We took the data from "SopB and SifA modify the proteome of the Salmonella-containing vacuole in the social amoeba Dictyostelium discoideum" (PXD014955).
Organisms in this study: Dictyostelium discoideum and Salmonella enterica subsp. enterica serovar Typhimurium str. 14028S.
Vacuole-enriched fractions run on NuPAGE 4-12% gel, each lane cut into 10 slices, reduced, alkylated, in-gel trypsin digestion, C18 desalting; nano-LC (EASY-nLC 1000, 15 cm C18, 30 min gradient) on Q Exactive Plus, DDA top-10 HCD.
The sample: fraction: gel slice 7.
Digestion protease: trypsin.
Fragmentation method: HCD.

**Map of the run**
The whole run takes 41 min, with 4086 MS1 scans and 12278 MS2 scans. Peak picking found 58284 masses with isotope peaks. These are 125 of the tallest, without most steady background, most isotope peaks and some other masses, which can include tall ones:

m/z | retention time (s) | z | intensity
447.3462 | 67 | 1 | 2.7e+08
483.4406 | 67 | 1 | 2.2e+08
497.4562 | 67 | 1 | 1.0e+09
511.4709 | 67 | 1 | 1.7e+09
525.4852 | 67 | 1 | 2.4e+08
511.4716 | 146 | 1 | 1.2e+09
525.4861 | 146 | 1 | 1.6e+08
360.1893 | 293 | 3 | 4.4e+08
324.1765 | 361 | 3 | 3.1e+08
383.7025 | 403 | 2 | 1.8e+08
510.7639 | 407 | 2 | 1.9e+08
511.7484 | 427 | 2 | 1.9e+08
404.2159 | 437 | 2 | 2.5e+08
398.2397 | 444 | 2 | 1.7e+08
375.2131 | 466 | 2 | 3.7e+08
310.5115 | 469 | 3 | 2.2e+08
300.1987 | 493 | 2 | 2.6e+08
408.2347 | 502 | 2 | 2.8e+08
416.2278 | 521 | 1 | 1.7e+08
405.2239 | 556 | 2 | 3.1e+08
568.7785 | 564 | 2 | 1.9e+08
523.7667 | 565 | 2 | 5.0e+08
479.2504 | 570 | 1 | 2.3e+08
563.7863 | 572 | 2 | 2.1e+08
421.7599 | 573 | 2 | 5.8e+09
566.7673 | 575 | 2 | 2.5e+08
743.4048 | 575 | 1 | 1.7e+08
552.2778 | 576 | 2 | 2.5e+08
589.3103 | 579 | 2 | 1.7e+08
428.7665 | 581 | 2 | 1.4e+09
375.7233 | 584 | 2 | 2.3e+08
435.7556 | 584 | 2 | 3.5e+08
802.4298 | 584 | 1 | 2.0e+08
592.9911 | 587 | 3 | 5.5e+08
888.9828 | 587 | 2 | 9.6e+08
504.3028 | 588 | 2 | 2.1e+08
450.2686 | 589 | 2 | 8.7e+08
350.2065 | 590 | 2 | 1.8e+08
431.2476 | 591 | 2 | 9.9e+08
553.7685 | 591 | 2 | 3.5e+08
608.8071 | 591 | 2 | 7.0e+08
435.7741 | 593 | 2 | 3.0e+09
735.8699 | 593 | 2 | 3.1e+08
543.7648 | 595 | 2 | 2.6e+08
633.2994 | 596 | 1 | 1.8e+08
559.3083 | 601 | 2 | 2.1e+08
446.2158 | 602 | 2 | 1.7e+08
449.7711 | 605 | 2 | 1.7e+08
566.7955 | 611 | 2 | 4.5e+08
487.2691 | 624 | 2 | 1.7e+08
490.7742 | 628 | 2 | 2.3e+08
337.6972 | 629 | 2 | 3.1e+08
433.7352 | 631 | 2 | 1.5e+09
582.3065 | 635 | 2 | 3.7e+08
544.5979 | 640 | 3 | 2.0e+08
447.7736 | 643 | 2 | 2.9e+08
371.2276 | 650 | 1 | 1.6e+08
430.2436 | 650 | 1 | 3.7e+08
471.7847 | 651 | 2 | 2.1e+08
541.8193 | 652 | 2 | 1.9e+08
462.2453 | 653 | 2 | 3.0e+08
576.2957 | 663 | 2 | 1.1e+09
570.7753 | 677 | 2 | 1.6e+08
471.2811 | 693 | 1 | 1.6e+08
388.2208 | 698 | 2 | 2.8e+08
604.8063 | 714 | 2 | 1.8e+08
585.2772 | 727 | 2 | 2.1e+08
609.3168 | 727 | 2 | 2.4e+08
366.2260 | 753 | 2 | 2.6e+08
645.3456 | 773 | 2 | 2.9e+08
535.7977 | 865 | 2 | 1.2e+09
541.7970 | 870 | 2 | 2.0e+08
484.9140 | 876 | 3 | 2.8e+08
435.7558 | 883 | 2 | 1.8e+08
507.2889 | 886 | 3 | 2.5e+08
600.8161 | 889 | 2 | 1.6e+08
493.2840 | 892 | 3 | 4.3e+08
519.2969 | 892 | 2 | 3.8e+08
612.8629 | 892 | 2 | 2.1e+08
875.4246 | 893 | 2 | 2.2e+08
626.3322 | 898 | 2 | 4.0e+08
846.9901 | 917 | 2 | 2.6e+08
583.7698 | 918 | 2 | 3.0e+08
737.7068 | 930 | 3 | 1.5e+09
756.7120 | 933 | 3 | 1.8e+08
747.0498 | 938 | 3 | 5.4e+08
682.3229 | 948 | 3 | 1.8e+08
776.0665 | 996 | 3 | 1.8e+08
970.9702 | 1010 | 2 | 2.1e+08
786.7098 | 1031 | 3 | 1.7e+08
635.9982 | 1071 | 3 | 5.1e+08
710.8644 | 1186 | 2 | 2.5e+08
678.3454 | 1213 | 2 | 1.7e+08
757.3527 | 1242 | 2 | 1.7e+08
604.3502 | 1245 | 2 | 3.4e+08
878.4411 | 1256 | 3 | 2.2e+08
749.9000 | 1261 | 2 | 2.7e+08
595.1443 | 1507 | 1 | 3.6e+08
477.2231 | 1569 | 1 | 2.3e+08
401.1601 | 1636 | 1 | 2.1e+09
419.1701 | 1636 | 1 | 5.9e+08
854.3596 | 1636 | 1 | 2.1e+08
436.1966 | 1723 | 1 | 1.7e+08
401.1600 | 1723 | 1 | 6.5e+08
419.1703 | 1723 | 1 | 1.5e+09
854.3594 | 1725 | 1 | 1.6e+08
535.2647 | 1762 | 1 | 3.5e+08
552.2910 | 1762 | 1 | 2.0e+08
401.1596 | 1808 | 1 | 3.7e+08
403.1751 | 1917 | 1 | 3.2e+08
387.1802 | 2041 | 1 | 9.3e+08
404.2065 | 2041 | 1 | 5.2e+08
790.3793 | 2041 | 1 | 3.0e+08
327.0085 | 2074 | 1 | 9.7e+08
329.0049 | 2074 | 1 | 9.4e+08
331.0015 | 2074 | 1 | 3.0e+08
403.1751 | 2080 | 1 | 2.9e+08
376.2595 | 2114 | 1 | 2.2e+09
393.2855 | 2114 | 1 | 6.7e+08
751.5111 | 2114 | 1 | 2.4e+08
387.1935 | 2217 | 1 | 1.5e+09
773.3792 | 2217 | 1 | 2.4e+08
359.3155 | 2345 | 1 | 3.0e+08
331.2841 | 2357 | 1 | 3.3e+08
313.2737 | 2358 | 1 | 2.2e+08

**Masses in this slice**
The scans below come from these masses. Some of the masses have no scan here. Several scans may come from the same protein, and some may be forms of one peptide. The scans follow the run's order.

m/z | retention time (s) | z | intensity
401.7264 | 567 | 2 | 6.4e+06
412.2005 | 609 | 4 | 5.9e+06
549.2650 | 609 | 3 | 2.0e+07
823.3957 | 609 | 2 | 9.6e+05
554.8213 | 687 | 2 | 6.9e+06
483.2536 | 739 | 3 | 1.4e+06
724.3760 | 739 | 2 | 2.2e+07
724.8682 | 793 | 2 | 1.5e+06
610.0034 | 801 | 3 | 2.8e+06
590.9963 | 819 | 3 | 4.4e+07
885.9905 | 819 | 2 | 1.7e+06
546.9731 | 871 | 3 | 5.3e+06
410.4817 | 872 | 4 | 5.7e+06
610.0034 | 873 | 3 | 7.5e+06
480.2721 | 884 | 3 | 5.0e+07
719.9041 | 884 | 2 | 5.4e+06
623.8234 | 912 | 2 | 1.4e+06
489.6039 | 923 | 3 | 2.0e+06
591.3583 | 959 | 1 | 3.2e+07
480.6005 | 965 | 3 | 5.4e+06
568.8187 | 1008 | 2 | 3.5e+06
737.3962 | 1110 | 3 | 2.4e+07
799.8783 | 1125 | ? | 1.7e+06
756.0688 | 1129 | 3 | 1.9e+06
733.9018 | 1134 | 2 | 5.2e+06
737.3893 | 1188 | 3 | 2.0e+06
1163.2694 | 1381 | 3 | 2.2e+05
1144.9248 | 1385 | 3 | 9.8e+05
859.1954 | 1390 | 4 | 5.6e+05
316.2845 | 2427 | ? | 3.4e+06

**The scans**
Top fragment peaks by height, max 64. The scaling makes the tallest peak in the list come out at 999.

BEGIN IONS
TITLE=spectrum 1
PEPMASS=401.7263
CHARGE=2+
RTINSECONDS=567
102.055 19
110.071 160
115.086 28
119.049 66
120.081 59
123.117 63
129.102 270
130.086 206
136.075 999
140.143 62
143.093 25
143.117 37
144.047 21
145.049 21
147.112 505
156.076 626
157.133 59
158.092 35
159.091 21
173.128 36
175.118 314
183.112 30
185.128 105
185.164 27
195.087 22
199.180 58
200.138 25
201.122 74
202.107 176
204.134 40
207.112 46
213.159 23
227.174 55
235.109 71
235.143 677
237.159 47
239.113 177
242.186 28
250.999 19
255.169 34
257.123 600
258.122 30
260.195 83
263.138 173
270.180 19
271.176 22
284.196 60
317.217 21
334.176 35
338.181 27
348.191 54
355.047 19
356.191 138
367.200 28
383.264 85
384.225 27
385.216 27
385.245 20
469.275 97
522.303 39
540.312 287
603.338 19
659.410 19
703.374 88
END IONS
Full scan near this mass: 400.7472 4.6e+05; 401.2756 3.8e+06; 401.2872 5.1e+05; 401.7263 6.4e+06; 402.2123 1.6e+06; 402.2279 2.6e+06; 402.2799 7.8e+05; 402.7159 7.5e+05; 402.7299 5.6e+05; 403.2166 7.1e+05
First choice: VYALVTH (0.99)
Marked peaks:
- Imm-Y, 136.075
- y4++, 235.143
- y1, 156.076
- y2, 257.123
- y5, 540.312
- y2-H2O, 239.113
- b2, 263.138
- Imm-H, 110.071
- y3, 356.191
- AL internal, 185.128
- y4, 469.275
- y6, 703.374
- VT internal, 201.122
- YA internal, 235.109
- ALV internal, 284.196
- AL-CO internal, 157.133
- YAL internal, 348.191
- YA-CO internal, 207.112
- y5-H2O, 522.303
- VT-CO internal, 173.128
- b3, 334.176
- VT-H2O internal, 183.112
- LV-CO internal, 185.164
- y3-H2O, 338.181
- LV internal, 213.159
- ALVT internal, 385.245

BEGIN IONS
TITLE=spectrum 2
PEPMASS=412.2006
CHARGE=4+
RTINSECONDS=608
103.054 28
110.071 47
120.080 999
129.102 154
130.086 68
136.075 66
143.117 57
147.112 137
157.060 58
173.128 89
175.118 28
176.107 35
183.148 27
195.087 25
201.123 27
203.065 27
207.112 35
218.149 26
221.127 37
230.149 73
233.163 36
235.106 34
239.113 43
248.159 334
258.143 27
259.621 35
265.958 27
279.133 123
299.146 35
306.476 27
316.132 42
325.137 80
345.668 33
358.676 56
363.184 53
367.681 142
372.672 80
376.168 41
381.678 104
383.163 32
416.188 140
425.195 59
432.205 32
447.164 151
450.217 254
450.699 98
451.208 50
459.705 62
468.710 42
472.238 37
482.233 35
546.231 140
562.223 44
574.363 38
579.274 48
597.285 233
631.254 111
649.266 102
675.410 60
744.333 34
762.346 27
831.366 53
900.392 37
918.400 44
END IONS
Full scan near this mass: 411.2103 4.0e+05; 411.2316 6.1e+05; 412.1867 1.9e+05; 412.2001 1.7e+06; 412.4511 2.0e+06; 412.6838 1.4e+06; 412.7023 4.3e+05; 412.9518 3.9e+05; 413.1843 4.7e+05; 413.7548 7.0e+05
First choice: THHGESISSLFSDTK (0.99)
Marked peaks:
- Imm-F, 120.080
- y2, 248.159
- y4, 450.217
- y5, 597.285
- y1-H2O, 129.102
- b8-H2O++, 416.188
- y1, 147.112
- b6-H2O, 631.254
- b7++, 381.678
- b6, 649.266
- SI-CO internal, 173.128
- b7-H2O++, 372.672
- b6++, 325.137
- y2-H2O, 230.149
- y1-NH3, 130.086
- b9-H2O++, 459.705
- b8++, 425.195
- b8-H2O, 831.366
- y3, 363.184
- y5-H2O, 579.274
- Imm-H, 110.071
- b9-H2O, 918.400
- b2, 239.113
- b9++, 468.710
- b6-H2O++, 316.132
- b3, 376.168
- FS-CO internal, 207.112
- y5++, 299.146
- FS internal, 235.106
- b7-H2O, 744.333
- y4-H2O, 432.205
- SI internal, 201.123
- SD internal, 203.065
- b7, 762.346
- HG internal, 195.087

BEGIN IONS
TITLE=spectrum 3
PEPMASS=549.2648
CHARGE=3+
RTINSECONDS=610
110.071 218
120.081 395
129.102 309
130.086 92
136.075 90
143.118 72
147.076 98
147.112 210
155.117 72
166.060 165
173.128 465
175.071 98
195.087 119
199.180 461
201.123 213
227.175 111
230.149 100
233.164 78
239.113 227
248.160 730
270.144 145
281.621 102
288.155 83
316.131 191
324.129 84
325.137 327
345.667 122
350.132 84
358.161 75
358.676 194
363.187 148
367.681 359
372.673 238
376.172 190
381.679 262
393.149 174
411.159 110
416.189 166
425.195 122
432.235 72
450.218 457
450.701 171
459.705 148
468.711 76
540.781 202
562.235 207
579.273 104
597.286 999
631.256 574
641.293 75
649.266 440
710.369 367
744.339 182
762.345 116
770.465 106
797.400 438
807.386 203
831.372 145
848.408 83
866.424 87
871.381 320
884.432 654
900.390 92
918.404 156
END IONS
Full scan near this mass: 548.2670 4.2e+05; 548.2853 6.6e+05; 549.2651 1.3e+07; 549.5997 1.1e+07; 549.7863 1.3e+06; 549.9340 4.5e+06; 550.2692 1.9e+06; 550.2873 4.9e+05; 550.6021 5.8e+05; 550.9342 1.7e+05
Same neutral mass as scan 2, at another charge and at about the same time. Recurring here: scan 2's b7++, b8++, b9++, y1, y2, y3, y4 and y5.
First choice: THHGESISSLFSDTK (0.99)
Marked peaks:
- y5, 597.286
- y2, 248.160
- y8, 884.432
- b6-H2O, 631.256
- SI-CO internal, 173.128
- y4, 450.218
- b6, 649.266
- y7, 797.400
- Imm-F, 120.081
- y6, 710.369
- b6++, 325.137
- y1-H2O, 129.102
- b7++, 381.679
- b7-H2O++, 372.673
- b2, 239.113
- Imm-H, 110.071
- SI internal, 201.123
- y1, 147.112
- b5, 562.235
- b6-H2O++, 316.131
- b3, 376.172
- b7-H2O, 744.339
- b8-H2O++, 416.189
- b9-H2O, 918.404
- y3, 363.187
- b9-H2O++, 459.705
- b8-H2O, 831.372
- SIS-H2O internal, 270.144
- b8++, 425.195
- HG internal, 195.087
- b7, 762.345
- HGES internal, 411.159
- y5-H2O, 579.273
- b5++, 281.621
- y2-H2O, 230.149
- SS-CO internal, 147.076
- SS internal, 175.071
- y1-NH3, 130.086
- y8-H2O, 866.424
- FSD internal, 350.132
- HGE internal, 324.129
- SIS internal, 288.155
- b9++, 468.711
- b3-H2O, 358.161

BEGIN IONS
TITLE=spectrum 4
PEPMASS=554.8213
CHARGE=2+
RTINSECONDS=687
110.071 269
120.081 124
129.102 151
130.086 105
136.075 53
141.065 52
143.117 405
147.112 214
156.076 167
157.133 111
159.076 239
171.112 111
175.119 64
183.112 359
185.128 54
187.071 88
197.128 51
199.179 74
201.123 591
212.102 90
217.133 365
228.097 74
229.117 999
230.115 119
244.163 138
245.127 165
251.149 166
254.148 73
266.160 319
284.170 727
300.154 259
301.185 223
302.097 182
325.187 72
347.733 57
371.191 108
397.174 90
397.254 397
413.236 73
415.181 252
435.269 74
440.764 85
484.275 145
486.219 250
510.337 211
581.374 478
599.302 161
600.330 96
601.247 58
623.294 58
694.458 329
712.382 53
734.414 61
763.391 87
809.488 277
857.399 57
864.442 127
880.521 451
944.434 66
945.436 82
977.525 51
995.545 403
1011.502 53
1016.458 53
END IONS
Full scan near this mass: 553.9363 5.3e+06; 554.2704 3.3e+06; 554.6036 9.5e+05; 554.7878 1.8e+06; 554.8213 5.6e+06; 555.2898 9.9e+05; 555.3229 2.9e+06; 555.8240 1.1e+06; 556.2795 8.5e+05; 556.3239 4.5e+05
First choice: LDADLAIIHK (0.99)
Marked peaks:
- b2, 229.117
- y2, 284.170
- a2, 201.123
- y5, 581.374
- y8, 880.521
- y9, 995.545
- y3, 397.254
- y6, 694.458
- y2-H2O, 266.160
- y7, 809.488
- Imm-H, 110.071
- b3, 300.154
- b4, 415.181
- DA-CO internal, 159.076
- y1, 147.112
- y4, 510.337
- DAD internal, 302.097
- IH internal, 251.149
- b6, 599.302
- y1-H2O, 129.102
- LA-CO internal, 157.133
- ADLA internal, 371.191
- y1-NH3, 130.086
- b4-H2O, 397.174
- DA internal, 187.071
- y8++, 440.764
- AIIH internal, 435.269
- DLAI internal, 413.236
- y6++, 347.733
- LA internal, 185.128
- b7, 712.382

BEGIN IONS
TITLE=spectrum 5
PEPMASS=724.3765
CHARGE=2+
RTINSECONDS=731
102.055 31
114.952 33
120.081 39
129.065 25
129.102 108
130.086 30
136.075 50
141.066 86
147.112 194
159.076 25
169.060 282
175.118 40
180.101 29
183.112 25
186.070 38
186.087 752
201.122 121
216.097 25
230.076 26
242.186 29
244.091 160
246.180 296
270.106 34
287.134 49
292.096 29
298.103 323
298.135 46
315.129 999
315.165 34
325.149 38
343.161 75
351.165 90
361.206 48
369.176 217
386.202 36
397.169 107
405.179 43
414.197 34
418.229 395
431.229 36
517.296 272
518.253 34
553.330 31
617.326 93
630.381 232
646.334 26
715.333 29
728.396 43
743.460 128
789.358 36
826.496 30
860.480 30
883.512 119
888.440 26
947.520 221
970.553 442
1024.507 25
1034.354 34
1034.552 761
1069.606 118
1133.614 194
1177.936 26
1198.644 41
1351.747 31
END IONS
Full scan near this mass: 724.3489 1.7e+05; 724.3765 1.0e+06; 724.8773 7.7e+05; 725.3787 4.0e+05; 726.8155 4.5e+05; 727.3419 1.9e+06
First choice: ANEVSGM(+15.99)ILVGDVK (0.99)
Marked peaks:
- b3, 315.129
- y10, 1034.552
- b2, 186.087
- y10-CH4SO, 970.553
- y4, 418.229
- b3-NH3, 298.103
- y2, 246.180
- b2-NH3, 169.060
- y5, 517.296
- y6, 630.381
- y9, 947.520
- y1, 147.112
- y11, 1133.614
- NE internal, 244.091
- y7, 743.460
- y1-H2O, 129.102
- b4-NH3, 397.169
- NEV internal, 343.161
- a3, 287.134
- y3, 361.206
- SGM(+15.99)I internal, 405.179
- NEV-H2O internal, 325.149
- a4, 386.202
- GM(+15.99)IL internal, 431.229
- b4, 414.197
- Imm-E, 102.055
- y8-CH4SO, 826.496
- y1-NH3, 130.086
- SGM(+15.99) internal, 292.096
- NE-CO internal, 216.097

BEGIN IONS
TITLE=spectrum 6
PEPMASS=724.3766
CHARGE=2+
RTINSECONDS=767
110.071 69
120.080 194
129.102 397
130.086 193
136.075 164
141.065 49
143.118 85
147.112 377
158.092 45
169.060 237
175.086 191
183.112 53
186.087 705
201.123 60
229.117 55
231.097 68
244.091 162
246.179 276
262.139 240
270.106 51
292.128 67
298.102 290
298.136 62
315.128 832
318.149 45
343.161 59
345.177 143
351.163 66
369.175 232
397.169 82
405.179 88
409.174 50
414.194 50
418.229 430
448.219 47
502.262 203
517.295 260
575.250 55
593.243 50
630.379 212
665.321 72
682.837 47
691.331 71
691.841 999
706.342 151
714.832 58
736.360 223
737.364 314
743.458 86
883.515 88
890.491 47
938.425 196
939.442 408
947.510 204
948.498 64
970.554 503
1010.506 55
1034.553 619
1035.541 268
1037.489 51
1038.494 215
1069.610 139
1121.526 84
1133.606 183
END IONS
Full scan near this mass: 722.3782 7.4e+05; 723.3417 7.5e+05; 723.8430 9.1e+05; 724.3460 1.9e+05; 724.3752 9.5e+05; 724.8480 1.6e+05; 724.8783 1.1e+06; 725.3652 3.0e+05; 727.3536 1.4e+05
Same precursor as scan 5. Shared peaks include scan 5's y2, y4, y5, y6, y7, y9, y10 and y11.
First choice: ANEVSGM(+15.99)ILVGDVK (0.99)
Marked peaks:
- b3, 315.128
- b2, 186.087
- y10, 1034.553
- y10-CH4SO, 970.554
- y4, 418.229
- y1-H2O, 129.102
- y1, 147.112
- b3-NH3, 298.102
- y2, 246.179
- y5, 517.295
- b2-NH3, 169.060
- y6, 630.379
- y9, 947.510
- y1-NH3, 130.086
- y11, 1133.606
- NE internal, 244.091
- y9-CH4SO, 883.515
- SGM(+15.99)I internal, 405.179
- y7, 743.458
- b4-NH3, 397.169
- EV-CO internal, 201.123
- NEV internal, 343.161
- EV internal, 229.117
- b4, 414.194
- y8, 890.491
- a2, 158.092

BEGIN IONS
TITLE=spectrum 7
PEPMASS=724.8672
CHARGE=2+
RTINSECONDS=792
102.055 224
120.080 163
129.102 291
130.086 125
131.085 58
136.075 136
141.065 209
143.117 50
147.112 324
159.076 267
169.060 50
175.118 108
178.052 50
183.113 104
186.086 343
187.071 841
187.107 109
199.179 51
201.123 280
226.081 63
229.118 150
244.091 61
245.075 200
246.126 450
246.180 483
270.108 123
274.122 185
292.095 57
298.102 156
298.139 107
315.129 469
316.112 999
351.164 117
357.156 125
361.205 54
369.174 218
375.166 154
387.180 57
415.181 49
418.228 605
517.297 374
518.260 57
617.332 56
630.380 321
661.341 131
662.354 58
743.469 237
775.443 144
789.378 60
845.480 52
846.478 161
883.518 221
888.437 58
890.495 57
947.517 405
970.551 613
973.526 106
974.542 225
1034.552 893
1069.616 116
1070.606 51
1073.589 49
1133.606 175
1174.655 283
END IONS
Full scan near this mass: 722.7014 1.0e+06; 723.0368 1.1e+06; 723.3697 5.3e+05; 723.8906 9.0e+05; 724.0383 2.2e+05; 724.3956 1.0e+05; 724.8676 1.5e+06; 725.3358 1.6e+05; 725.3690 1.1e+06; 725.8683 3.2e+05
Against scan 6, this peptide measures about 0.98 Da heavier. Shared peaks include scan 6's y4, y5, y6, y7, y8, y9, y10 and y11. Shifted by that mass: that scan's b2 to 187.071, b3 to 316.112, b4 to 415.181.
First choice: AN(+0.98)EVSGM(+15.99)ILVGDVK (0.98)
Marked peaks:
- b3, 316.112
- y10, 1034.552
- b2, 187.071
- y10-CH4SO, 970.551
- y4, 418.228
- y2, 246.180
- y9, 947.517
- y5, 517.297
- y1, 147.112
- y6, 630.380
- y1-H2O, 129.102
- EV-CO internal, 201.123
- a2, 159.076
- y7, 743.469
- Imm-E, 102.055
- y9-CH4SO, 883.518
- N(+0.98)E internal, 245.075
- y11, 1133.606
- b3-H2O, 298.102
- EV internal, 229.118
- y1-NH3, 130.086
- y11-CH4SO, 1069.616
- VS internal, 187.107
- SGM(+15.99) internal, 292.095
- y8, 890.495
- y3, 361.205
- b2-H2O, 169.060
- b4, 415.181

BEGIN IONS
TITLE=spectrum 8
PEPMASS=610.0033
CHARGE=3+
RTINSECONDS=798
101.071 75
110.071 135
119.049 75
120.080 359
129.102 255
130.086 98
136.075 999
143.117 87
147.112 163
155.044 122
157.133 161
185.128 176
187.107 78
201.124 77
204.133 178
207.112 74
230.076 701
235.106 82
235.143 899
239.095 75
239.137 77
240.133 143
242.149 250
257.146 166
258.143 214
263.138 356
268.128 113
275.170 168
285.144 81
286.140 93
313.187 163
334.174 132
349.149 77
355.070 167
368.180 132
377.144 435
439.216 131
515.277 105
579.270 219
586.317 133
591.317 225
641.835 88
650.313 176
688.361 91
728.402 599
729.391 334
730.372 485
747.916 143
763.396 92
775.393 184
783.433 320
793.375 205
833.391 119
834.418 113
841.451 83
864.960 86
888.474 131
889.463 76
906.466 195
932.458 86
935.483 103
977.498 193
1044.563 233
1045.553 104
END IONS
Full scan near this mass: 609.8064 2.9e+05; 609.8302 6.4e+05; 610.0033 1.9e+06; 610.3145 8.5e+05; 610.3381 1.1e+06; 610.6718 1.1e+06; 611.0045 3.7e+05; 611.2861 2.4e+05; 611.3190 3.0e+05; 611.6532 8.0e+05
Compared with scan 1, this peptide measures about 1025.55 Da heavier. Shared peaks include that scan's b2 and b3. Shifted by that mass, divided by the ion's charge: scan 1's y4++ to 747.916 (y14++ here).
First choice: VYALVTHGVLSGD(+57.02)AIQK (0.70)
Marked peaks:
- Imm-Y, 136.075
- a2, 235.143
- b2, 263.138
- y15++, 783.433
- y1-H2O, 129.102
- y10, 1044.563
- y11++, 591.317
- y2-NH3, 258.143
- y7, 775.393
- y2, 275.170
- AIQ internal, 313.187
- y1, 147.112
- y14++, 747.916
- Imm-H, 110.071
- b3, 334.174
- y8, 888.474
- y1-NH3, 130.086
- y6, 688.361
- y12++, 641.835
- y16++, 864.960
- b8, 841.451
- Imm-Q, 101.071

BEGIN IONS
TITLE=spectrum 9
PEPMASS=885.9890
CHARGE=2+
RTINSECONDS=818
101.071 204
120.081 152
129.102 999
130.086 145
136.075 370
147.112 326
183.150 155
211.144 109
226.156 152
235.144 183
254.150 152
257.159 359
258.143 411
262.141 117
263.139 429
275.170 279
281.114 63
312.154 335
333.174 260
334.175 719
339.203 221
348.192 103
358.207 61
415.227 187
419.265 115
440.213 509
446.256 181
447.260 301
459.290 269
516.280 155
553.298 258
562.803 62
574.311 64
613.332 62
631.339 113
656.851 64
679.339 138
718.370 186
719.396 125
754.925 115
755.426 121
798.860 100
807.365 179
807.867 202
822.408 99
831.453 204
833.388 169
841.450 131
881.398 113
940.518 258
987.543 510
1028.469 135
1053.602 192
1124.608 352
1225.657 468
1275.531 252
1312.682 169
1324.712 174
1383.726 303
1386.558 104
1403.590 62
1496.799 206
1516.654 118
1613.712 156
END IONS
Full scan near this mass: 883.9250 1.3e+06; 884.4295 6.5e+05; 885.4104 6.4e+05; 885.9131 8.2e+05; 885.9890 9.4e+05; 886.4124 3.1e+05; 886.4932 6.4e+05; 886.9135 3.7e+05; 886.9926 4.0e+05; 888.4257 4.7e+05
Compared with scan 1, the neutral mass is about 968.53 Da heavier. Shared peaks include that scan's b2 and b3. Shifted by that mass, divided by the ion's charge: that scan's y1 to 1124.608 (y11 here), y2 to 1225.657 (y12 here), y3 to 1324.712 (y13 here), y4++ to 719.396 (y14++ here).
First choice: VYALVTHGVLSGDAIQK (0.99)
Marked peaks:
- y1-H2O, 129.102
- b3, 334.175
- y10, 987.543
- y12, 1225.657
- b2, 263.139
- y2-NH3, 258.143
- Imm-Y, 136.075
- y2-H2O, 257.159
- y11, 1124.608
- y1, 147.112
- b14, 1383.726
- b4, 447.260
- y2, 275.170
- y4, 459.290
- b9, 940.518
- b15, 1496.799
- Imm-Q, 101.071
- y8, 831.453
- b10, 1053.602
- y7, 718.370
- a2, 235.144
- y13, 1324.712
- b13, 1312.682
- y1-NH3, 130.086
- b8, 841.450
- y14++, 719.396
- y15++ isotope, 755.426
- a4, 419.265
- y15++, 754.925
- y6, 631.339
- YAL internal, 348.192
- y5, 574.311
- b13++, 656.851
- y11++, 562.803
- y12++, 613.332

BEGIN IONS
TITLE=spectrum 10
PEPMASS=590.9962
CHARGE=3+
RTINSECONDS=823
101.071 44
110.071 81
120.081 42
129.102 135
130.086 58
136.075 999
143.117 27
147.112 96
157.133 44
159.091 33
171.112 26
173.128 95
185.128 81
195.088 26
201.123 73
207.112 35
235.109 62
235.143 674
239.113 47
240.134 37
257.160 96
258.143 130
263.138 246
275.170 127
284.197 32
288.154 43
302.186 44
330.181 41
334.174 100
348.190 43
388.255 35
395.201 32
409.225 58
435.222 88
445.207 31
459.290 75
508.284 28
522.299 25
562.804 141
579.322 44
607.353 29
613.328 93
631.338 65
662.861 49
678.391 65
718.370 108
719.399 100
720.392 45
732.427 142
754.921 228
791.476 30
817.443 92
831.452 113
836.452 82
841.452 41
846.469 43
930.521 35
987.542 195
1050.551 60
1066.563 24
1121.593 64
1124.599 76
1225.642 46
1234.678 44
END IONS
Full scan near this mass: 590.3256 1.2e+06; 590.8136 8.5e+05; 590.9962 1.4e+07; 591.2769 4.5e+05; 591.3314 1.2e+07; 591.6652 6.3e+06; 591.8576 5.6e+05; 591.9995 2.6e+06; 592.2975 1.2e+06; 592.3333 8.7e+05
The same neutral mass as scan 9, at another charge and at about the same time. The peaks in common include scan 9's y8, y10, y11, y11++, y12, y12++, y14++ and y15++.
First choice: VYALVTHGVLSGDAIQK (0.99)
Marked peaks:
- Imm-Y, 136.075
- a2, 235.143
- b2, 263.138
- y15++, 754.921
- y10, 987.542
- y11++, 562.804
- y1-H2O, 129.102
- y2-NH3, 258.143
- y2, 275.170
- y8, 831.452
- y7, 718.370
- b3, 334.174
- y14++, 719.399
- y1, 147.112
- y2-H2O, 257.160
- VT-CO internal, 173.128
- y12++, 613.328
- y16++, 836.452
- Imm-H, 110.071
- AL internal, 185.128
- y11, 1124.599
- y4, 459.290
- VT internal, 201.123
- y6, 631.338
- YA internal, 235.109
- y1-NH3, 130.086
- y13++, 662.861
- TH internal, 239.113
- y12, 1225.642
- Imm-Q, 101.071
- AL-CO internal, 157.133
- YAL internal, 348.190
- b8, 841.452
- YA-CO internal, 207.112
- y3, 388.255
- y9, 930.521
- ALV internal, 284.197
- VTHG internal, 395.201
- HG internal, 195.088

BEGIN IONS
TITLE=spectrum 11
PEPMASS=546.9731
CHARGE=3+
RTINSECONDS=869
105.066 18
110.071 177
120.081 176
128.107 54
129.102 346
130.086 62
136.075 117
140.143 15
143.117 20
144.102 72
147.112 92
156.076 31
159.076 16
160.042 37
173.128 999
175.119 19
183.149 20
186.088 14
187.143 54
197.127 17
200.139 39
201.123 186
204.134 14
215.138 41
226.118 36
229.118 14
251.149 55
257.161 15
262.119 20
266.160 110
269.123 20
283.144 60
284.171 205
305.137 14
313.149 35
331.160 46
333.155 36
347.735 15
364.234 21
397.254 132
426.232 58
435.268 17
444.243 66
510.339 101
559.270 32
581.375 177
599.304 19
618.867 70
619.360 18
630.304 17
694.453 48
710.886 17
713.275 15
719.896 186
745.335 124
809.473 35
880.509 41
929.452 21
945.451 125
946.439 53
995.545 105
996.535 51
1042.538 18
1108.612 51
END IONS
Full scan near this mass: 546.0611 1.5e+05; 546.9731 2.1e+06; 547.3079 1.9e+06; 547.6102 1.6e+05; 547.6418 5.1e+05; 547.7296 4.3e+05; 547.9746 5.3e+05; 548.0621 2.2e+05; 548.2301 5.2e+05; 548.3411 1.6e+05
Against scan 4, this peptide measures about 530.27 Da heavier. Recurring here: that scan's y1, y2, y3, y4, y5, y6, y6++ and y9. Shifted by that mass: that scan's b4 to 945.451 (b9 here).
First choice: SISDKLDADLAIIHK (0.99)
Marked peaks:
- a2, 173.128
- y1-H2O, 129.102
- y2, 284.171
- b2, 201.123
- y13++, 719.896
- y5, 581.375
- Imm-H, 110.071
- y3, 397.254
- b9, 945.451
- y2-H2O, 266.160
- y9, 995.545
- y4, 510.339
- y1, 147.112
- y11++, 618.867
- ISDK internal, 444.243
- y1-NH3, 130.086
- IH internal, 251.149
- y6, 694.453
- SDK internal, 331.160
- SDK-H2O internal, 313.149
- IIH internal, 364.234
- AIIH internal, 435.268
- y13-H2O++, 710.886
- y6++, 347.735
- LD internal, 229.118

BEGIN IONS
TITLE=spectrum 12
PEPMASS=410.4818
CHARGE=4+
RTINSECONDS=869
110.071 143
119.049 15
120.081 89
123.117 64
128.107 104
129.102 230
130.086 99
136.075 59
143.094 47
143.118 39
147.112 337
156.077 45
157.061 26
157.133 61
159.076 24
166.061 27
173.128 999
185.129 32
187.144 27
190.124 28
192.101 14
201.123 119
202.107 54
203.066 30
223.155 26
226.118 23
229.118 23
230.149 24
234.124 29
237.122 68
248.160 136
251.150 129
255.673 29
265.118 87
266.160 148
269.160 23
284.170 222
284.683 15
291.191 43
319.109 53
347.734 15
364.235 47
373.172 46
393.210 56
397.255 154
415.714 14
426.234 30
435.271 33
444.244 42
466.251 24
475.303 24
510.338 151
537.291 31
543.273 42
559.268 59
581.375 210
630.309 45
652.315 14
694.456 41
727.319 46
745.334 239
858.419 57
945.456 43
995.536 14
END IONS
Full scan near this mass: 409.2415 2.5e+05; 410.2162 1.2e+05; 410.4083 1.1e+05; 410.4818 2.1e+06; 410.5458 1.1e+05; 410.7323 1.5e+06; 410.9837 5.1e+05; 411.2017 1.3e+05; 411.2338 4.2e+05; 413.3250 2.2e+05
The same neutral mass as scan 11, at another charge and at about the same time. Shared peaks include scan 11's b9, y1, y2, y3, y4, y5, y6 and y6++.
First choice: SISDKLDADLAIIHK (0.99)
Marked peaks:
- a2, 173.128
- y1, 147.112
- y1-H2O, 129.102
- y2, 284.170
- y5, 581.375
- y3, 397.255
- y4, 510.338
- y2-H2O, 266.160
- Imm-H, 110.071
- IH internal, 251.150
- b2, 201.123
- y1-NH3, 130.086
- LA-CO internal, 157.133
- IIH internal, 364.235
- y5++, 291.191
- b9, 945.456
- ISDK internal, 444.244
- y6, 694.456
- AIIH internal, 435.271
- LA internal, 185.129
- SD internal, 203.066
- y4++, 255.673
- IH-CO internal, 223.155
- LD internal, 229.118
- y6++, 347.734
- b8++, 415.714

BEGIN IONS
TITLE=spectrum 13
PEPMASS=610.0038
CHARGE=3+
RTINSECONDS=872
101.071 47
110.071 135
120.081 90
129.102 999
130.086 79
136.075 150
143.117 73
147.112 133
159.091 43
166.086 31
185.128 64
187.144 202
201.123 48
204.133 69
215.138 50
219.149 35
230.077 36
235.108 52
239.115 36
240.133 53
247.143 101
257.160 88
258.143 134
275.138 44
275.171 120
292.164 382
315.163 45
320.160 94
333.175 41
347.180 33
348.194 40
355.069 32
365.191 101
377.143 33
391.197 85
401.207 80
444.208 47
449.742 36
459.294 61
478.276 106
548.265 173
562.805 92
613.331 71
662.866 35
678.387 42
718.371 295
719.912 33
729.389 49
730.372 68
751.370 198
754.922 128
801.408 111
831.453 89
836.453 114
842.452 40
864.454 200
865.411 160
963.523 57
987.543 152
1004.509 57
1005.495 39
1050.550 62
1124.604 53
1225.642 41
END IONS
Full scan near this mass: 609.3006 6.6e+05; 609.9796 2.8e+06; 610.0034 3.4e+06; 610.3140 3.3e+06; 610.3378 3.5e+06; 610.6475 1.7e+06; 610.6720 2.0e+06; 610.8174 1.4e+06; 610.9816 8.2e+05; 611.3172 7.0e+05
Compared with scan 10, this peptide measures about 57.02 Da heavier. Shared peaks include scan 10's y10, y11, y11++, y12, y12++, y13++, y15++ and y16++. Moved by the same mass: that scan's b2 to 320.160, b3 to 391.197.
First choice: (+57.02)-VYALVTHGVLSGDAIQK (0.85)
Marked peaks:
- a1, 129.102
- a2, 292.164
- y7, 718.371
- y10, 987.543
- Imm-Y, 136.075
- Imm-H, 110.071
- y2-NH3, 258.143
- y1, 147.112
- y15++, 754.922
- y2, 275.171
- y16++, 836.453
- b2, 320.160
- y11++, 562.805
- y8, 831.453
- y2-H2O, 257.160
- b3, 391.197
- y1-NH3, 130.086
- y12++, 613.331
- AL internal, 185.128
- y4, 459.294
- y11, 1124.604
- YA internal, 235.108
- VT internal, 201.123
- Imm-Q, 101.071
- y12, 1225.642
- TH internal, 239.115
- b8++, 449.742
- y13++, 662.866

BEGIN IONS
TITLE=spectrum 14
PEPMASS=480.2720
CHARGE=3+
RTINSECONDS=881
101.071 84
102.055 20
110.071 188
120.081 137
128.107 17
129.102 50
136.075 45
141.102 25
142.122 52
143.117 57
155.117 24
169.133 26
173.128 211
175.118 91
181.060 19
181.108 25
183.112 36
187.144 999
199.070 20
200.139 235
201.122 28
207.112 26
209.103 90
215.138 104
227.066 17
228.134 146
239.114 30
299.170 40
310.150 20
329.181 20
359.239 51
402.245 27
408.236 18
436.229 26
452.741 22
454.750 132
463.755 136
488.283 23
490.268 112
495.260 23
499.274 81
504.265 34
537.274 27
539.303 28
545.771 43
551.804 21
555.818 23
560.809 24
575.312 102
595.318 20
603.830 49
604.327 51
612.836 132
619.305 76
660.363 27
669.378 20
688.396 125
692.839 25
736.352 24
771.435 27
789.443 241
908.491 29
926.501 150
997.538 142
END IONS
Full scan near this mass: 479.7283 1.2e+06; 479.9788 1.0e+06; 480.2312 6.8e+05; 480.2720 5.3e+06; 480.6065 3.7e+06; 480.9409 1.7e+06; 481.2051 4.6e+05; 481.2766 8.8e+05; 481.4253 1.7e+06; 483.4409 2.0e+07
First choice: TINIAHTLSEAIR (0.99)
Marked peaks:
- a2, 187.144
- y7, 789.443
- IN-CO internal, 200.139
- LS-CO internal, 173.128
- Imm-H, 110.071
- y8, 926.501
- IN internal, 228.134
- y9, 997.538
- y8++, 463.755
- y11++, 612.836
- y8-H2O++, 454.750
- y6, 688.396
- y9-H2O++, 490.268
- b2, 215.138
- y5, 575.312
- y1, 175.118
- AH internal, 209.103
- y9++, 499.274
- y11-NH3++, 604.327
- y3, 359.239
- y11-H2O++, 603.830
- NIA internal, 299.170
- LS-H2O internal, 183.112
- HT internal, 239.114
- y8-H2O, 908.491
- LS internal, 201.122
- y7-H2O, 771.435
- NIAH internal, 436.229
- AH-CO internal, 181.108
- y4, 488.283
- y10++, 555.818
- b3, 329.181
- Imm-E, 102.055
- AHT internal, 310.150
- y12++, 669.378

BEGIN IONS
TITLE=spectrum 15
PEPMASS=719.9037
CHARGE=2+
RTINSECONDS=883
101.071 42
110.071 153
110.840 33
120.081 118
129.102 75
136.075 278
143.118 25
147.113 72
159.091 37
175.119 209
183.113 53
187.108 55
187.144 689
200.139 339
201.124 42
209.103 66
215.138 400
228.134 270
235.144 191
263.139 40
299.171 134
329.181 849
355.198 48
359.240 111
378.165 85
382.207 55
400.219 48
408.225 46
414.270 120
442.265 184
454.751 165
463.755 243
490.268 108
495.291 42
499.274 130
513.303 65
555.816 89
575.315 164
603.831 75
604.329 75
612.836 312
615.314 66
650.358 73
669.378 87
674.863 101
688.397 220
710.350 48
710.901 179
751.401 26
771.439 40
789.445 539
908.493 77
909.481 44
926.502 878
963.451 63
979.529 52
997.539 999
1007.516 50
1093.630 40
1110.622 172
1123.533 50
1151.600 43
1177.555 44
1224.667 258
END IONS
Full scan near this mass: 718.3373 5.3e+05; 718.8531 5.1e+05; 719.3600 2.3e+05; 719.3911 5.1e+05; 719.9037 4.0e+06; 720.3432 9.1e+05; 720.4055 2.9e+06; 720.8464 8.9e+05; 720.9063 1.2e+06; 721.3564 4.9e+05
Same neutral mass as scan 14, at another charge and at about the same time. Recurring here: that scan's y7, y8, y8++, y9, y9++, y10++, y11++ and y12++.
First choice: TINIAHTLSEAIR (0.99)
Marked peaks:
- y9, 997.539
- y8, 926.502
- b3, 329.181
- a2, 187.144
- y7, 789.445
- b2, 215.138
- IN-CO internal, 200.139
- y11++, 612.836
- IN internal, 228.134
- y11, 1224.667
- y8++, 463.755
- y6, 688.397
- y1, 175.119
- b4, 442.265
- parent-H2O++, 710.901
- y10, 1110.622
- y8-H2O++, 454.751
- y5, 575.315
- Imm-H, 110.071
- NIA internal, 299.171
- y9++, 499.274
- a4, 414.270
- y3, 359.240
- y9-H2O++, 490.268
- y10++, 555.816
- y12++, 669.378
- y8-H2O, 908.493
- y11-NH3++, 604.329
- y11-H2O++, 603.831
- b6, 650.358
- AH internal, 209.103
- b5, 513.303
- LS-H2O internal, 183.113
- y9-H2O, 979.529
- y8-NH3, 909.481
- b11, 1151.600
- b5-H2O, 495.291
- LS internal, 201.124
- y7-H2O, 771.439
- b7, 751.401

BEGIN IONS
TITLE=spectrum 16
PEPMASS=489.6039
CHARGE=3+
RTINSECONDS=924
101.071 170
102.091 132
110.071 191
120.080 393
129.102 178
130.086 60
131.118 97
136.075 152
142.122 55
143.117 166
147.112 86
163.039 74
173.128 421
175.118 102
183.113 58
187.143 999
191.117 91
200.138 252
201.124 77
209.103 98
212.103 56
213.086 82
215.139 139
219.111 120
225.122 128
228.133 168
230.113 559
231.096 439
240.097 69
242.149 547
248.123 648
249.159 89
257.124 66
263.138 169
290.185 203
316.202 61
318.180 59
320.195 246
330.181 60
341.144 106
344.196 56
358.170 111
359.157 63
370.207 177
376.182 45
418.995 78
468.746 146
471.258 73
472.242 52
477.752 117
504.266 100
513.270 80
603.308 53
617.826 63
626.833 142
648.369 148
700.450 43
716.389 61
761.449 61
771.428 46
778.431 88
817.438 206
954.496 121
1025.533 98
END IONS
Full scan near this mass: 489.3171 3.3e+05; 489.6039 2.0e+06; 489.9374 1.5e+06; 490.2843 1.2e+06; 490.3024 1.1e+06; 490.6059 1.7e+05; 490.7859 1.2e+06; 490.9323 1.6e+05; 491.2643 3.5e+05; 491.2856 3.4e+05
Against scan 14, this peptide measures about 28.00 Da heavier. The peaks in common include scan 14's b2 and y1. Moved by the same mass, divided by the ion's charge: scan 14's y5 to 603.308, y6 to 716.389, y7 to 817.438, y8 to 954.496, y8++ to 477.752.
First choice: TINIAHTLS(+27.99)EAIR (0.75)
Marked peaks:
- a2, 187.143
- y7, 817.438
- Imm-H, 110.071
- y8-H2O++, 468.746
- y11++, 626.833
- b2, 215.139
- y8, 954.496
- y8++, 477.752
- y1, 175.118
- y9-H2O++, 504.266
- y9, 1025.533
- y9++, 513.270
- y4-NH3, 471.258
- y11-H2O++, 617.826
- y6, 716.389
- y5, 603.308

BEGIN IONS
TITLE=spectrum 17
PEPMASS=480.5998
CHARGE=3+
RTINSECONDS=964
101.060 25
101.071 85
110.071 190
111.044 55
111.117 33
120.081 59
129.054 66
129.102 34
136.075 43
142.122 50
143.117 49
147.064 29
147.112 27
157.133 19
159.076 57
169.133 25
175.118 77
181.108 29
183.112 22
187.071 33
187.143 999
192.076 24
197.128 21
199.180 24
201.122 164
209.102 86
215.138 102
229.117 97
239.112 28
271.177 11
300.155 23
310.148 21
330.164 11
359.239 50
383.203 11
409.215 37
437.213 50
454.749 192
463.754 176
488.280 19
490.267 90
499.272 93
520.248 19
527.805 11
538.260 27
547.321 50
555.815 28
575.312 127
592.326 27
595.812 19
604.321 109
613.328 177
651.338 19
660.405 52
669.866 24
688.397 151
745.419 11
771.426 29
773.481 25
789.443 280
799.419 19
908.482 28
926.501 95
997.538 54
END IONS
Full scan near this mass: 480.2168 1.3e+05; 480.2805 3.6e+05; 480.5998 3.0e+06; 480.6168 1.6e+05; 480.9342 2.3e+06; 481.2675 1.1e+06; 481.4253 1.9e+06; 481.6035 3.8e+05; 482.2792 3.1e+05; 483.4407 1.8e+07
Against scan 14, the neutral mass is about 0.98 Da heavier. Shared peaks include scan 14's y5, y6, y7, y8, y8++, y9, y9++ and y10++. Shifted by that mass, divided by the ion's charge: that scan's b3 to 330.164, y11++ to 613.328, y12++ to 669.866.
First choice: TIN(+0.98)IAHTLSEAIR (0.99)
Marked peaks:
- a2, 187.143
- y7, 789.443
- y8-H2O++, 454.749
- Imm-H, 110.071
- y11++, 613.328
- y8++, 463.754
- LS internal, 201.122
- y6, 688.397
- y5, 575.312
- y11-H2O++, 604.321
- b2, 215.138
- IN(+0.98) internal, 229.117
- y8, 926.501
- y9++, 499.272
- y9-H2O++, 490.267
- AH internal, 209.102
- y1, 175.118
- y9, 997.538
- N(+0.98)IAH internal, 437.213
- y3, 359.239
- y7-H2O, 771.426
- AH-CO internal, 181.108
- y8-H2O, 908.482
- y10++, 555.815
- HT internal, 239.112
- y12++, 669.866
- N(+0.98)IA internal, 300.155
- LS-H2O internal, 183.112
- b2-H2O, 197.128
- AHT internal, 310.148
- b6, 651.338
- y4, 488.280
- b3, 330.164
- y2-NH3, 271.177

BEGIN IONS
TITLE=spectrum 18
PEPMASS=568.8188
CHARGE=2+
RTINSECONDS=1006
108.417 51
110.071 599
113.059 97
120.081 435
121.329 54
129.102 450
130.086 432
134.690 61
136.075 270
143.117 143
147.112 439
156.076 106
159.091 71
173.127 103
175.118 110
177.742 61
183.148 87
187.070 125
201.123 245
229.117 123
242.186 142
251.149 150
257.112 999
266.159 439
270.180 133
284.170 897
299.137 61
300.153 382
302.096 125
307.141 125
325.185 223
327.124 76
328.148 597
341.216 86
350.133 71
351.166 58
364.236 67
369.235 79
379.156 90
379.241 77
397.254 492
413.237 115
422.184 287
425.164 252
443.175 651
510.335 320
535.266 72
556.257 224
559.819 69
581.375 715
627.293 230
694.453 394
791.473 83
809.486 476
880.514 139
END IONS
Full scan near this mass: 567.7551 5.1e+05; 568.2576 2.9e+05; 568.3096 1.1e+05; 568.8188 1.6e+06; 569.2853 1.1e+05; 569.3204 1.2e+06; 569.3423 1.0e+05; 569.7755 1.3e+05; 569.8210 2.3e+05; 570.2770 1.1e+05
Relative to scan 4, the neutral mass is about 28.00 Da heavier. Recurring here: that scan's y1, y2, y3, y4, y5, y6, y7 and y8. Moved by the same mass: scan 4's b2 to 257.112, b3 to 328.148, b4 to 443.175, b6 to 627.293.
First choice: (+27.99)-LDADLAIIHK (0.90)
Marked peaks:
- b2, 257.112
- y2, 284.170
- y5, 581.375
- b4, 443.175
- Imm-H, 110.071
- b3, 328.148
- y3, 397.254
- y7, 809.486
- y1-H2O, 129.102
- y1, 147.112
- y2-H2O, 266.159
- y1-NH3, 130.086
- y6, 694.453
- a3, 300.153
- y4, 510.335
- b4-H2O, 425.164
- b6, 627.293
- b5, 556.257
- IH internal, 251.149
- y8, 880.514
- DA internal, 187.070
- DAD internal, 302.096
- a2, 229.117
- DLAI internal, 413.237
- y7-H2O, 791.473
- y3-H2O, 379.241
- parent-H2O++, 559.819

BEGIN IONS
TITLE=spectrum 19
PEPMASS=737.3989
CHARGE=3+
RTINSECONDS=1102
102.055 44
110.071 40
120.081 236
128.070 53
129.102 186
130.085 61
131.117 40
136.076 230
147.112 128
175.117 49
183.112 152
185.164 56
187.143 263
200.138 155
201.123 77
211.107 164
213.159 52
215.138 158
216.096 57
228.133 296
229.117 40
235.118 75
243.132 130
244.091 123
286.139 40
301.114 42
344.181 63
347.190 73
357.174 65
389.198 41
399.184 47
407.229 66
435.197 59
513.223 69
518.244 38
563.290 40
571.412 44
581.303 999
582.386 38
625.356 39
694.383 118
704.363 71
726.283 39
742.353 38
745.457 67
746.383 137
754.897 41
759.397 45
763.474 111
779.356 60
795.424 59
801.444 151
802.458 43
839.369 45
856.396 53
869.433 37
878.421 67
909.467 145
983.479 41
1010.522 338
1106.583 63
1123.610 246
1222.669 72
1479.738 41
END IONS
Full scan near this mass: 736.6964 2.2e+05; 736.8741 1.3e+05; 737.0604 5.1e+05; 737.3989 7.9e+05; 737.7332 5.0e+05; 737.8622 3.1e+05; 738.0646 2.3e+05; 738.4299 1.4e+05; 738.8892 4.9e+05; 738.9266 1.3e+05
First choice: LNESSLTELVITNTIPHAEK with an M+1 precursor (0.99)
Marked peaks:
- y5, 581.303
- y9, 1010.522
- b2, 228.133
- LT-CO internal, 187.143
- y10, 1123.610
- y1-H2O, 129.102
- b2-NH3, 211.107
- LT internal, 215.138
- a2, 200.138
- SL-H2O internal, 183.112
- y8, 909.467
- EL internal, 243.132
- y1, 147.112
- NE internal, 244.091
- y6, 694.383
- SL internal, 201.123
- PH internal, 235.118
- y3, 347.190
- y11, 1222.669
- b5-H2O, 513.223
- b3, 357.174
- y10-NH3, 1106.583
- LTE internal, 344.181
- y1-NH3, 130.085
- y7, 795.424
- PHAE internal, 435.197
- TN internal, 216.096
- LV-CO internal, 185.164
- b8-H2O, 856.396
- LV internal, 213.159
- Imm-E, 102.055
- SSLT internal, 389.198
- y5-H2O, 563.290
- Imm-H, 110.071

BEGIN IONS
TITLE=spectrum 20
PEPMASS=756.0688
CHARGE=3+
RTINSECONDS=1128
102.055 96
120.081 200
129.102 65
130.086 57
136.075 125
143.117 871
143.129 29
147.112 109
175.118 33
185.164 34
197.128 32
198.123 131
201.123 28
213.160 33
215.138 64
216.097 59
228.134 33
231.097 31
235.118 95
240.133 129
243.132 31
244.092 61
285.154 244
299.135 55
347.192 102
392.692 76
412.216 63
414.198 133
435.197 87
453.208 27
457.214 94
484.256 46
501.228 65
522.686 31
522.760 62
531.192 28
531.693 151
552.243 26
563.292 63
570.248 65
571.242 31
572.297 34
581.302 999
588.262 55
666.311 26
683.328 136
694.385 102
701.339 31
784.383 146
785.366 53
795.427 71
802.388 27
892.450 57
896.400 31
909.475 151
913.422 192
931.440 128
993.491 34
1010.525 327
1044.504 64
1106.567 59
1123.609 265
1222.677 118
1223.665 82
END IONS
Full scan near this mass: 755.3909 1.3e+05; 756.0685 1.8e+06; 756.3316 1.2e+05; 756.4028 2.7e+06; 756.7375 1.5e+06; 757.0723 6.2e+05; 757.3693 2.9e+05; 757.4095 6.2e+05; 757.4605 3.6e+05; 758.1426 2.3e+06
First choice: (+57.02)-LNESSLTELVITNTIPHAEK (0.70)
Marked peaks:
- y5, 581.302
- a1, 143.117
- y9, 1010.525
- y10, 1123.609
- b2, 285.154
- b8-H2O, 913.422
- y8, 909.475
- b7-H2O, 784.383
- b6-H2O, 683.328
- b3, 414.198
- b8, 931.440
- y11, 1222.677
- y1, 147.112
- y6, 694.385
- y3, 347.192
- Imm-E, 102.055
- PH internal, 235.118
- PHAE internal, 435.197
- y7, 795.427
- y1-H2O, 129.102
- b4, 501.228
- b5-H2O, 570.248
- b9, 1044.504
- LT internal, 215.138
- y5-H2O, 563.292
- NE internal, 244.092
- y10-NH3, 1106.567
- TN internal, 216.097
- y8-NH3, 892.450
- y1-NH3, 130.086
- b5, 588.262
- b7-NH3, 785.366
- y4, 484.256
- LV-CO internal, 185.164
- y9-NH3, 993.491
- LV internal, 213.160
- LT-H2O internal, 197.128
- b5-NH3, 571.242
- EL internal, 243.132
- TE internal, 231.097
- b6, 701.339
- SL internal, 201.123
- b7, 802.388

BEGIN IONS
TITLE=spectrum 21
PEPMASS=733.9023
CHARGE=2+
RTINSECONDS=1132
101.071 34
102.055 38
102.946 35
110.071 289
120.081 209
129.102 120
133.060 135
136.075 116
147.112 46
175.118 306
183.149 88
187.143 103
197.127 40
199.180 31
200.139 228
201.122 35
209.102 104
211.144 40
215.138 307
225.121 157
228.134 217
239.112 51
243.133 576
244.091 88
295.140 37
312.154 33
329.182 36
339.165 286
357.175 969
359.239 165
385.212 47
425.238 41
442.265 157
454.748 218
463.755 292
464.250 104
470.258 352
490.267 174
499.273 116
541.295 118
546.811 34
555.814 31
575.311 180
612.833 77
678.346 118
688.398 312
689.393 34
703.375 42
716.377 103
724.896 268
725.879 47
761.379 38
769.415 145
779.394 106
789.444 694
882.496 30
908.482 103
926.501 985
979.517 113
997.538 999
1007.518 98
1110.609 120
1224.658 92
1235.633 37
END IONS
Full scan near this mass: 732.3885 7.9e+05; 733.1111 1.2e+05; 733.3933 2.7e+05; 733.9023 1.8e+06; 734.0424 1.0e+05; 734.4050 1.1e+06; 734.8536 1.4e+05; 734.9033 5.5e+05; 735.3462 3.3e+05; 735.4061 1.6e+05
Relative to scan 14, the neutral mass is about 28.00 Da heavier. Recurring here: scan 14's y6, y7, y8, y8++, y9, y9++, y10++ and y11++. Shifted by that mass: scan 14's b2 to 243.133, b3 to 357.175.
First choice: (+27.99)-TINIAHTLSEAIR (0.85)
Marked peaks:
- y9, 997.538
- y8, 926.501
- b3, 357.175
- y7, 789.444
- b2, 243.133
- b4, 470.258
- y6, 688.398
- a2, 215.138
- y1, 175.118
- y8++, 463.755
- Imm-H, 110.071
- b3-H2O, 339.165
- parent-H2O++, 724.896
- IN-CO internal, 200.139
- y8-H2O++, 454.748
- IN internal, 228.134
- y5, 575.311
- b9++, 490.267
- y3, 359.239
- a4, 442.265
- b2-H2O, 225.121
- y10, 1110.609
- b6, 678.346
- b5, 541.295
- y9++, 499.273
- b9, 979.517
- b7, 779.394
- AH internal, 209.102
- y8-H2O, 908.482
- y11, 1224.658
- y11++, 612.833
- HT internal, 239.112
- a1, 102.055
- a3, 329.182
- LS internal, 201.122
- y10-H2O++, 546.811
- y10++, 555.814

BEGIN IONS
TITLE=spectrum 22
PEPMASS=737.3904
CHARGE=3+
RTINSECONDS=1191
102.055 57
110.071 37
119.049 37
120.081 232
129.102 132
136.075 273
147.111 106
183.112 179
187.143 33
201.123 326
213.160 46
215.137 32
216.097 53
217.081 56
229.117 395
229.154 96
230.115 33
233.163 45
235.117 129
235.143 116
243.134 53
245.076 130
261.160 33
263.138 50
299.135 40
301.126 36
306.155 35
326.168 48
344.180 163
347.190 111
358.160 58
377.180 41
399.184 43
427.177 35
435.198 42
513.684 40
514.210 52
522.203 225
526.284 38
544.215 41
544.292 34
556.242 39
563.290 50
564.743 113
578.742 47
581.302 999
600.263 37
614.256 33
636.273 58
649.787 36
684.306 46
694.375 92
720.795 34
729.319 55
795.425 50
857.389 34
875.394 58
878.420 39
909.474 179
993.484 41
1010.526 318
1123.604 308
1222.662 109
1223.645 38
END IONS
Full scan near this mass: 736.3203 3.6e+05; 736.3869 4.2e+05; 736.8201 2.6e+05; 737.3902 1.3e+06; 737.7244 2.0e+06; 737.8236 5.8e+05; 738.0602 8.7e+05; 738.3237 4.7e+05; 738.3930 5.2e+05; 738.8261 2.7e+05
First choice: LN(+0.98)ESSLTELVITNTIPHAEK (0.98)
Marked peaks:
- y5, 581.302
- b2, 229.117
- a2, 201.123
- y9, 1010.526
- y10, 1123.604
- y8, 909.474
- LTE internal, 344.180
- y1-H2O, 129.102
- N(+0.98)E internal, 245.076
- PH internal, 235.117
- y3, 347.190
- y11, 1222.662
- y1, 147.111
- y6, 694.375
- b8, 875.394
- b3, 358.160
- Imm-E, 102.055
- ES internal, 217.081
- b7-NH3, 729.319
- TN internal, 216.097
- EL internal, 243.134
- b5-H2O, 514.210
- y5-H2O, 563.290
- y7, 795.425
- LTE-H2O internal, 326.168
- LV internal, 213.160
- PHAE internal, 435.198
- y9-NH3, 993.484
- Imm-H, 110.071
- b4-H2O, 427.177
- PHA internal, 306.155
- b8-H2O, 857.389
- LT-CO internal, 187.143
- LT internal, 215.137

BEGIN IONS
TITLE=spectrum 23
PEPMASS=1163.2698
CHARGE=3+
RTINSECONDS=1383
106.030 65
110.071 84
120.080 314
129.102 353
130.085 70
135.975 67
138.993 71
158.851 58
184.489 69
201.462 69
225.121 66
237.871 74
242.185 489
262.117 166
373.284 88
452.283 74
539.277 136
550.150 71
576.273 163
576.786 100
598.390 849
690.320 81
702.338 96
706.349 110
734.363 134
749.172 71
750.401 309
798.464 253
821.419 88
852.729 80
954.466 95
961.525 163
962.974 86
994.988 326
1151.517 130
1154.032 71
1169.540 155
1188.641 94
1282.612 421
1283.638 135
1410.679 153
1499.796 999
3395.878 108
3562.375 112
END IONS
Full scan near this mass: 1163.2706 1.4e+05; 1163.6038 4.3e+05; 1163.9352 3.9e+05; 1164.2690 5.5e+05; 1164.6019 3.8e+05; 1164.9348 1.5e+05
First choice: VITM(+15.99)DLH(+57.02)ASQIQGFFNIPVDNLYAEPQIIK (0.30)
Marked peaks:
- y13, 1499.796
- y5, 598.390
- y2-H2O, 242.185
- b11, 1282.612
- y1-H2O, 129.102
- b17++, 994.988
- Imm-F, 120.080
- y13++, 750.401
- y7, 798.464
- FN internal, 262.117
- b5, 576.273
- y8, 961.525
- b10, 1169.540
- b12, 1410.679
- PVDNL internal, 539.277
- b13++, 734.363
- b10-H2O, 1151.517
- PVDNLY internal, 702.338
- b8, 954.466
- y10, 1188.641
- y3, 373.284
- Imm-H, 110.071
- PQII internal, 452.283
- y1-NH3, 130.085

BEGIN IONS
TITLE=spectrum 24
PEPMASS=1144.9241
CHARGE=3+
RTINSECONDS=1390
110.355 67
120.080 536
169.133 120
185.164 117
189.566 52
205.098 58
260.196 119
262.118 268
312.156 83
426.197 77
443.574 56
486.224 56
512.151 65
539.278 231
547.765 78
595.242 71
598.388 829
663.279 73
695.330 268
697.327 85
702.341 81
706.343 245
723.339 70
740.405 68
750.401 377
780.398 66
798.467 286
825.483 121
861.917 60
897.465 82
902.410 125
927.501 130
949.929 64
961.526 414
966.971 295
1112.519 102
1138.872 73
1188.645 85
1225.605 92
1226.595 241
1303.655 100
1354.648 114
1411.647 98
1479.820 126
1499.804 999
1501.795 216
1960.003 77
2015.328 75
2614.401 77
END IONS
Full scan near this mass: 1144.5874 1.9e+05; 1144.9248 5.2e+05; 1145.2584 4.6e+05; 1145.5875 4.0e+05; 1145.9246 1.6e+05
First choice: VITM(+15.99)DLHASQIQ(+0.98)GFFNIPVDNLYAEPQIIK with an M+1 precursor (0.45); VITM(+15.99)DLHASQ(+0.98)IQGFFNIPVDNLYAEPQIIK with an M+1 precursor (0.40)
Marked peaks, assuming the first:
- y13, 1499.804
- y5, 598.388
- Imm-F, 120.080
- y8, 961.526
- y13++, 750.401
- b17++, 966.971
- y7, 798.467
- FN internal, 262.118
- b13++, 706.343
- PVDNL internal, 539.278
- y2, 260.196
- a2, 185.164
- b12, 1354.648
- b10, 1112.519
- y23++, 1303.655
- b13, 1411.647
- b11, 1225.605
- b13-H2O++, 697.327
- y10, 1188.645
- b8, 897.465
- PVDNLY internal, 702.341
- b10-H2O++, 547.765
- PVDN internal, 426.197

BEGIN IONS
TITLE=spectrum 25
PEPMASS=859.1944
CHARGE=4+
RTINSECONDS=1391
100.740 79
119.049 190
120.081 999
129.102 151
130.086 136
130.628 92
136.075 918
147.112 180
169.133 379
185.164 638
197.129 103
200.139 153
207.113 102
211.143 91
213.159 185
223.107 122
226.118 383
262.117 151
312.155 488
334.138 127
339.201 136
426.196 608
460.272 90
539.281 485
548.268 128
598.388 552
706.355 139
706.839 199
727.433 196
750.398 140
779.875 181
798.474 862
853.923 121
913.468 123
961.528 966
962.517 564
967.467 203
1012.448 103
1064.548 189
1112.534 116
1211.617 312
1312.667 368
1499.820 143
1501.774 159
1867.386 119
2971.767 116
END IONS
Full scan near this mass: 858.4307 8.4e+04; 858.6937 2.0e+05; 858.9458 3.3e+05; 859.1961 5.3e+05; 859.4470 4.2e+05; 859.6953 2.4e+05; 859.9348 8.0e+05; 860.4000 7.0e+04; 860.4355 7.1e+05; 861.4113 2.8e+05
First choice: VITM(+15.99)DLHASQIQ(+0.98)GFFNIPVDNLYAEPQIIK with an M+2 precursor (0.65); VITM(+15.99)DLHASQIQGFFN(+0.98)IPVDNLYAEPQIIK with an M+2 precursor (0.15); VITM(+15.99)DLHASQ(+0.98)IQGFFNIPVDNLYAEPQIIK with an M+2 precursor (0.10)
Marked peaks, assuming the first:
- Imm-F, 120.081
- y8, 961.528
- Imm-Y, 136.075
- y7, 798.474
- a2, 185.164
- PVDN internal, 426.196
- y5, 598.388
- PVD internal, 312.155
- PVDNL internal, 539.281
- PQ internal, 226.118
- PV-CO internal, 169.133
- y6, 727.433
- b2, 213.159
- b14++, 779.875
- y1, 147.112
- FN internal, 262.117
- y1-H2O, 129.102
- y13, 1499.820
- y13++, 750.398
- b13++, 706.355
- PQI internal, 339.201
- y1-NH3, 130.086
- b10-NH3++, 548.268
- Q(+0.98)GF internal, 334.138
- b10, 1112.534
- PV internal, 197.129
- IP internal, 211.143

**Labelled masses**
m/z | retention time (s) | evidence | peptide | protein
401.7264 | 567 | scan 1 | VYALVTH | prsA (or a close relative)
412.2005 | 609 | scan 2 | THHGESISSLFSDTK | prsA
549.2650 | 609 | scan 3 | THHGESISSLFSDTK | prsA
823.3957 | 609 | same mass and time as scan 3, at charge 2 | THHGESISSLFSDTK | prsA
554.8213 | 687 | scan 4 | LDADLAIIHK | prsA
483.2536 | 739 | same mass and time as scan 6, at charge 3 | ANEVSGM(+15.99)ILVGDVK | prsA
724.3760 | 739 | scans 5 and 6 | ANEVSGM(+15.99)ILVGDVK | prsA
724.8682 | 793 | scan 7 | AN(+0.98)EVSGM(+15.99)ILVGDVK | prsA
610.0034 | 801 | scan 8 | VYALVTHGVLSGD(+57.02)AIQK (uncertain) | prsA, if the peptide is right
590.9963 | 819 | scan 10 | VYALVTHGVLSGDAIQK | prsA
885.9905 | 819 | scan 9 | VYALVTHGVLSGDAIQK | prsA
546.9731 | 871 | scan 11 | SISDKLDADLAIIHK | prsA
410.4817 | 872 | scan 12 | SISDKLDADLAIIHK | prsA
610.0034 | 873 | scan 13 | (+57.02)-VYALVTHGVLSGDAIQK | prsA
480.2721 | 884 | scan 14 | TINIAHTLSEAIR | prsA
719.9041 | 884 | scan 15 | TINIAHTLSEAIR | prsA
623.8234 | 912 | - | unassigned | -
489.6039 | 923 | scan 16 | TINIAHTLS(+27.99)EAIR (uncertain) | prsA, if the peptide is right
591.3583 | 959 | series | probably a PEG-type polymer or detergent, in a series 44.026 Da apart in neutral mass | -
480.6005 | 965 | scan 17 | TIN(+0.98)IAHTLSEAIR | prsA
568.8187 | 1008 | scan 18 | (+27.99)-LDADLAIIHK | prsA
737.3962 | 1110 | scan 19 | LNESSLTELVITNTIPHAEK with an M+1 precursor | prsA
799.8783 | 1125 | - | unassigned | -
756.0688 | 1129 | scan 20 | (+57.02)-LNESSLTELVITNTIPHAEK (uncertain) | prsA, if the peptide is right
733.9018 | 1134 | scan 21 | (+27.99)-TINIAHTLSEAIR | prsA
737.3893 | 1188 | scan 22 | LN(+0.98)ESSLTELVITNTIPHAEK | prsA
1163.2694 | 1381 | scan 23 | VITM(+15.99)DLH(+57.02)ASQIQGFFNIPVDNLYAEPQIIK (only a guess) | prsA, if the peptide is right
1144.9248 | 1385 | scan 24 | VITM(+15.99)DLHASQIQ(+0.98)GFFNIPVDNLYAEPQIIK with an M+1 precursor (uncertain) | prsA
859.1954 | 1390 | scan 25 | VITM(+15.99)DLHASQIQ(+0.98)GFFNIPVDNLYAEPQIIK with an M+2 precursor (uncertain) | prsA
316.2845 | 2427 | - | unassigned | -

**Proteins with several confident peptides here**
- Scans 1, 2, 3, 4, 5, 6, 7, 9, 10, 11, 12, 13, 14, 15, 17, 18, 19, 21, 22, 24 and 25: 9 peptides of Ribose-phosphate pyrophosphokinase A (prsA, Q54PA9). These scans cover residues 126-155, 180-194, 199-212, 244-280, 289-301 and 303-317 of its 317 residues. 1 of the peptides could also come from a close relative. Scans 8, 16, 20 and 23 may belong here too.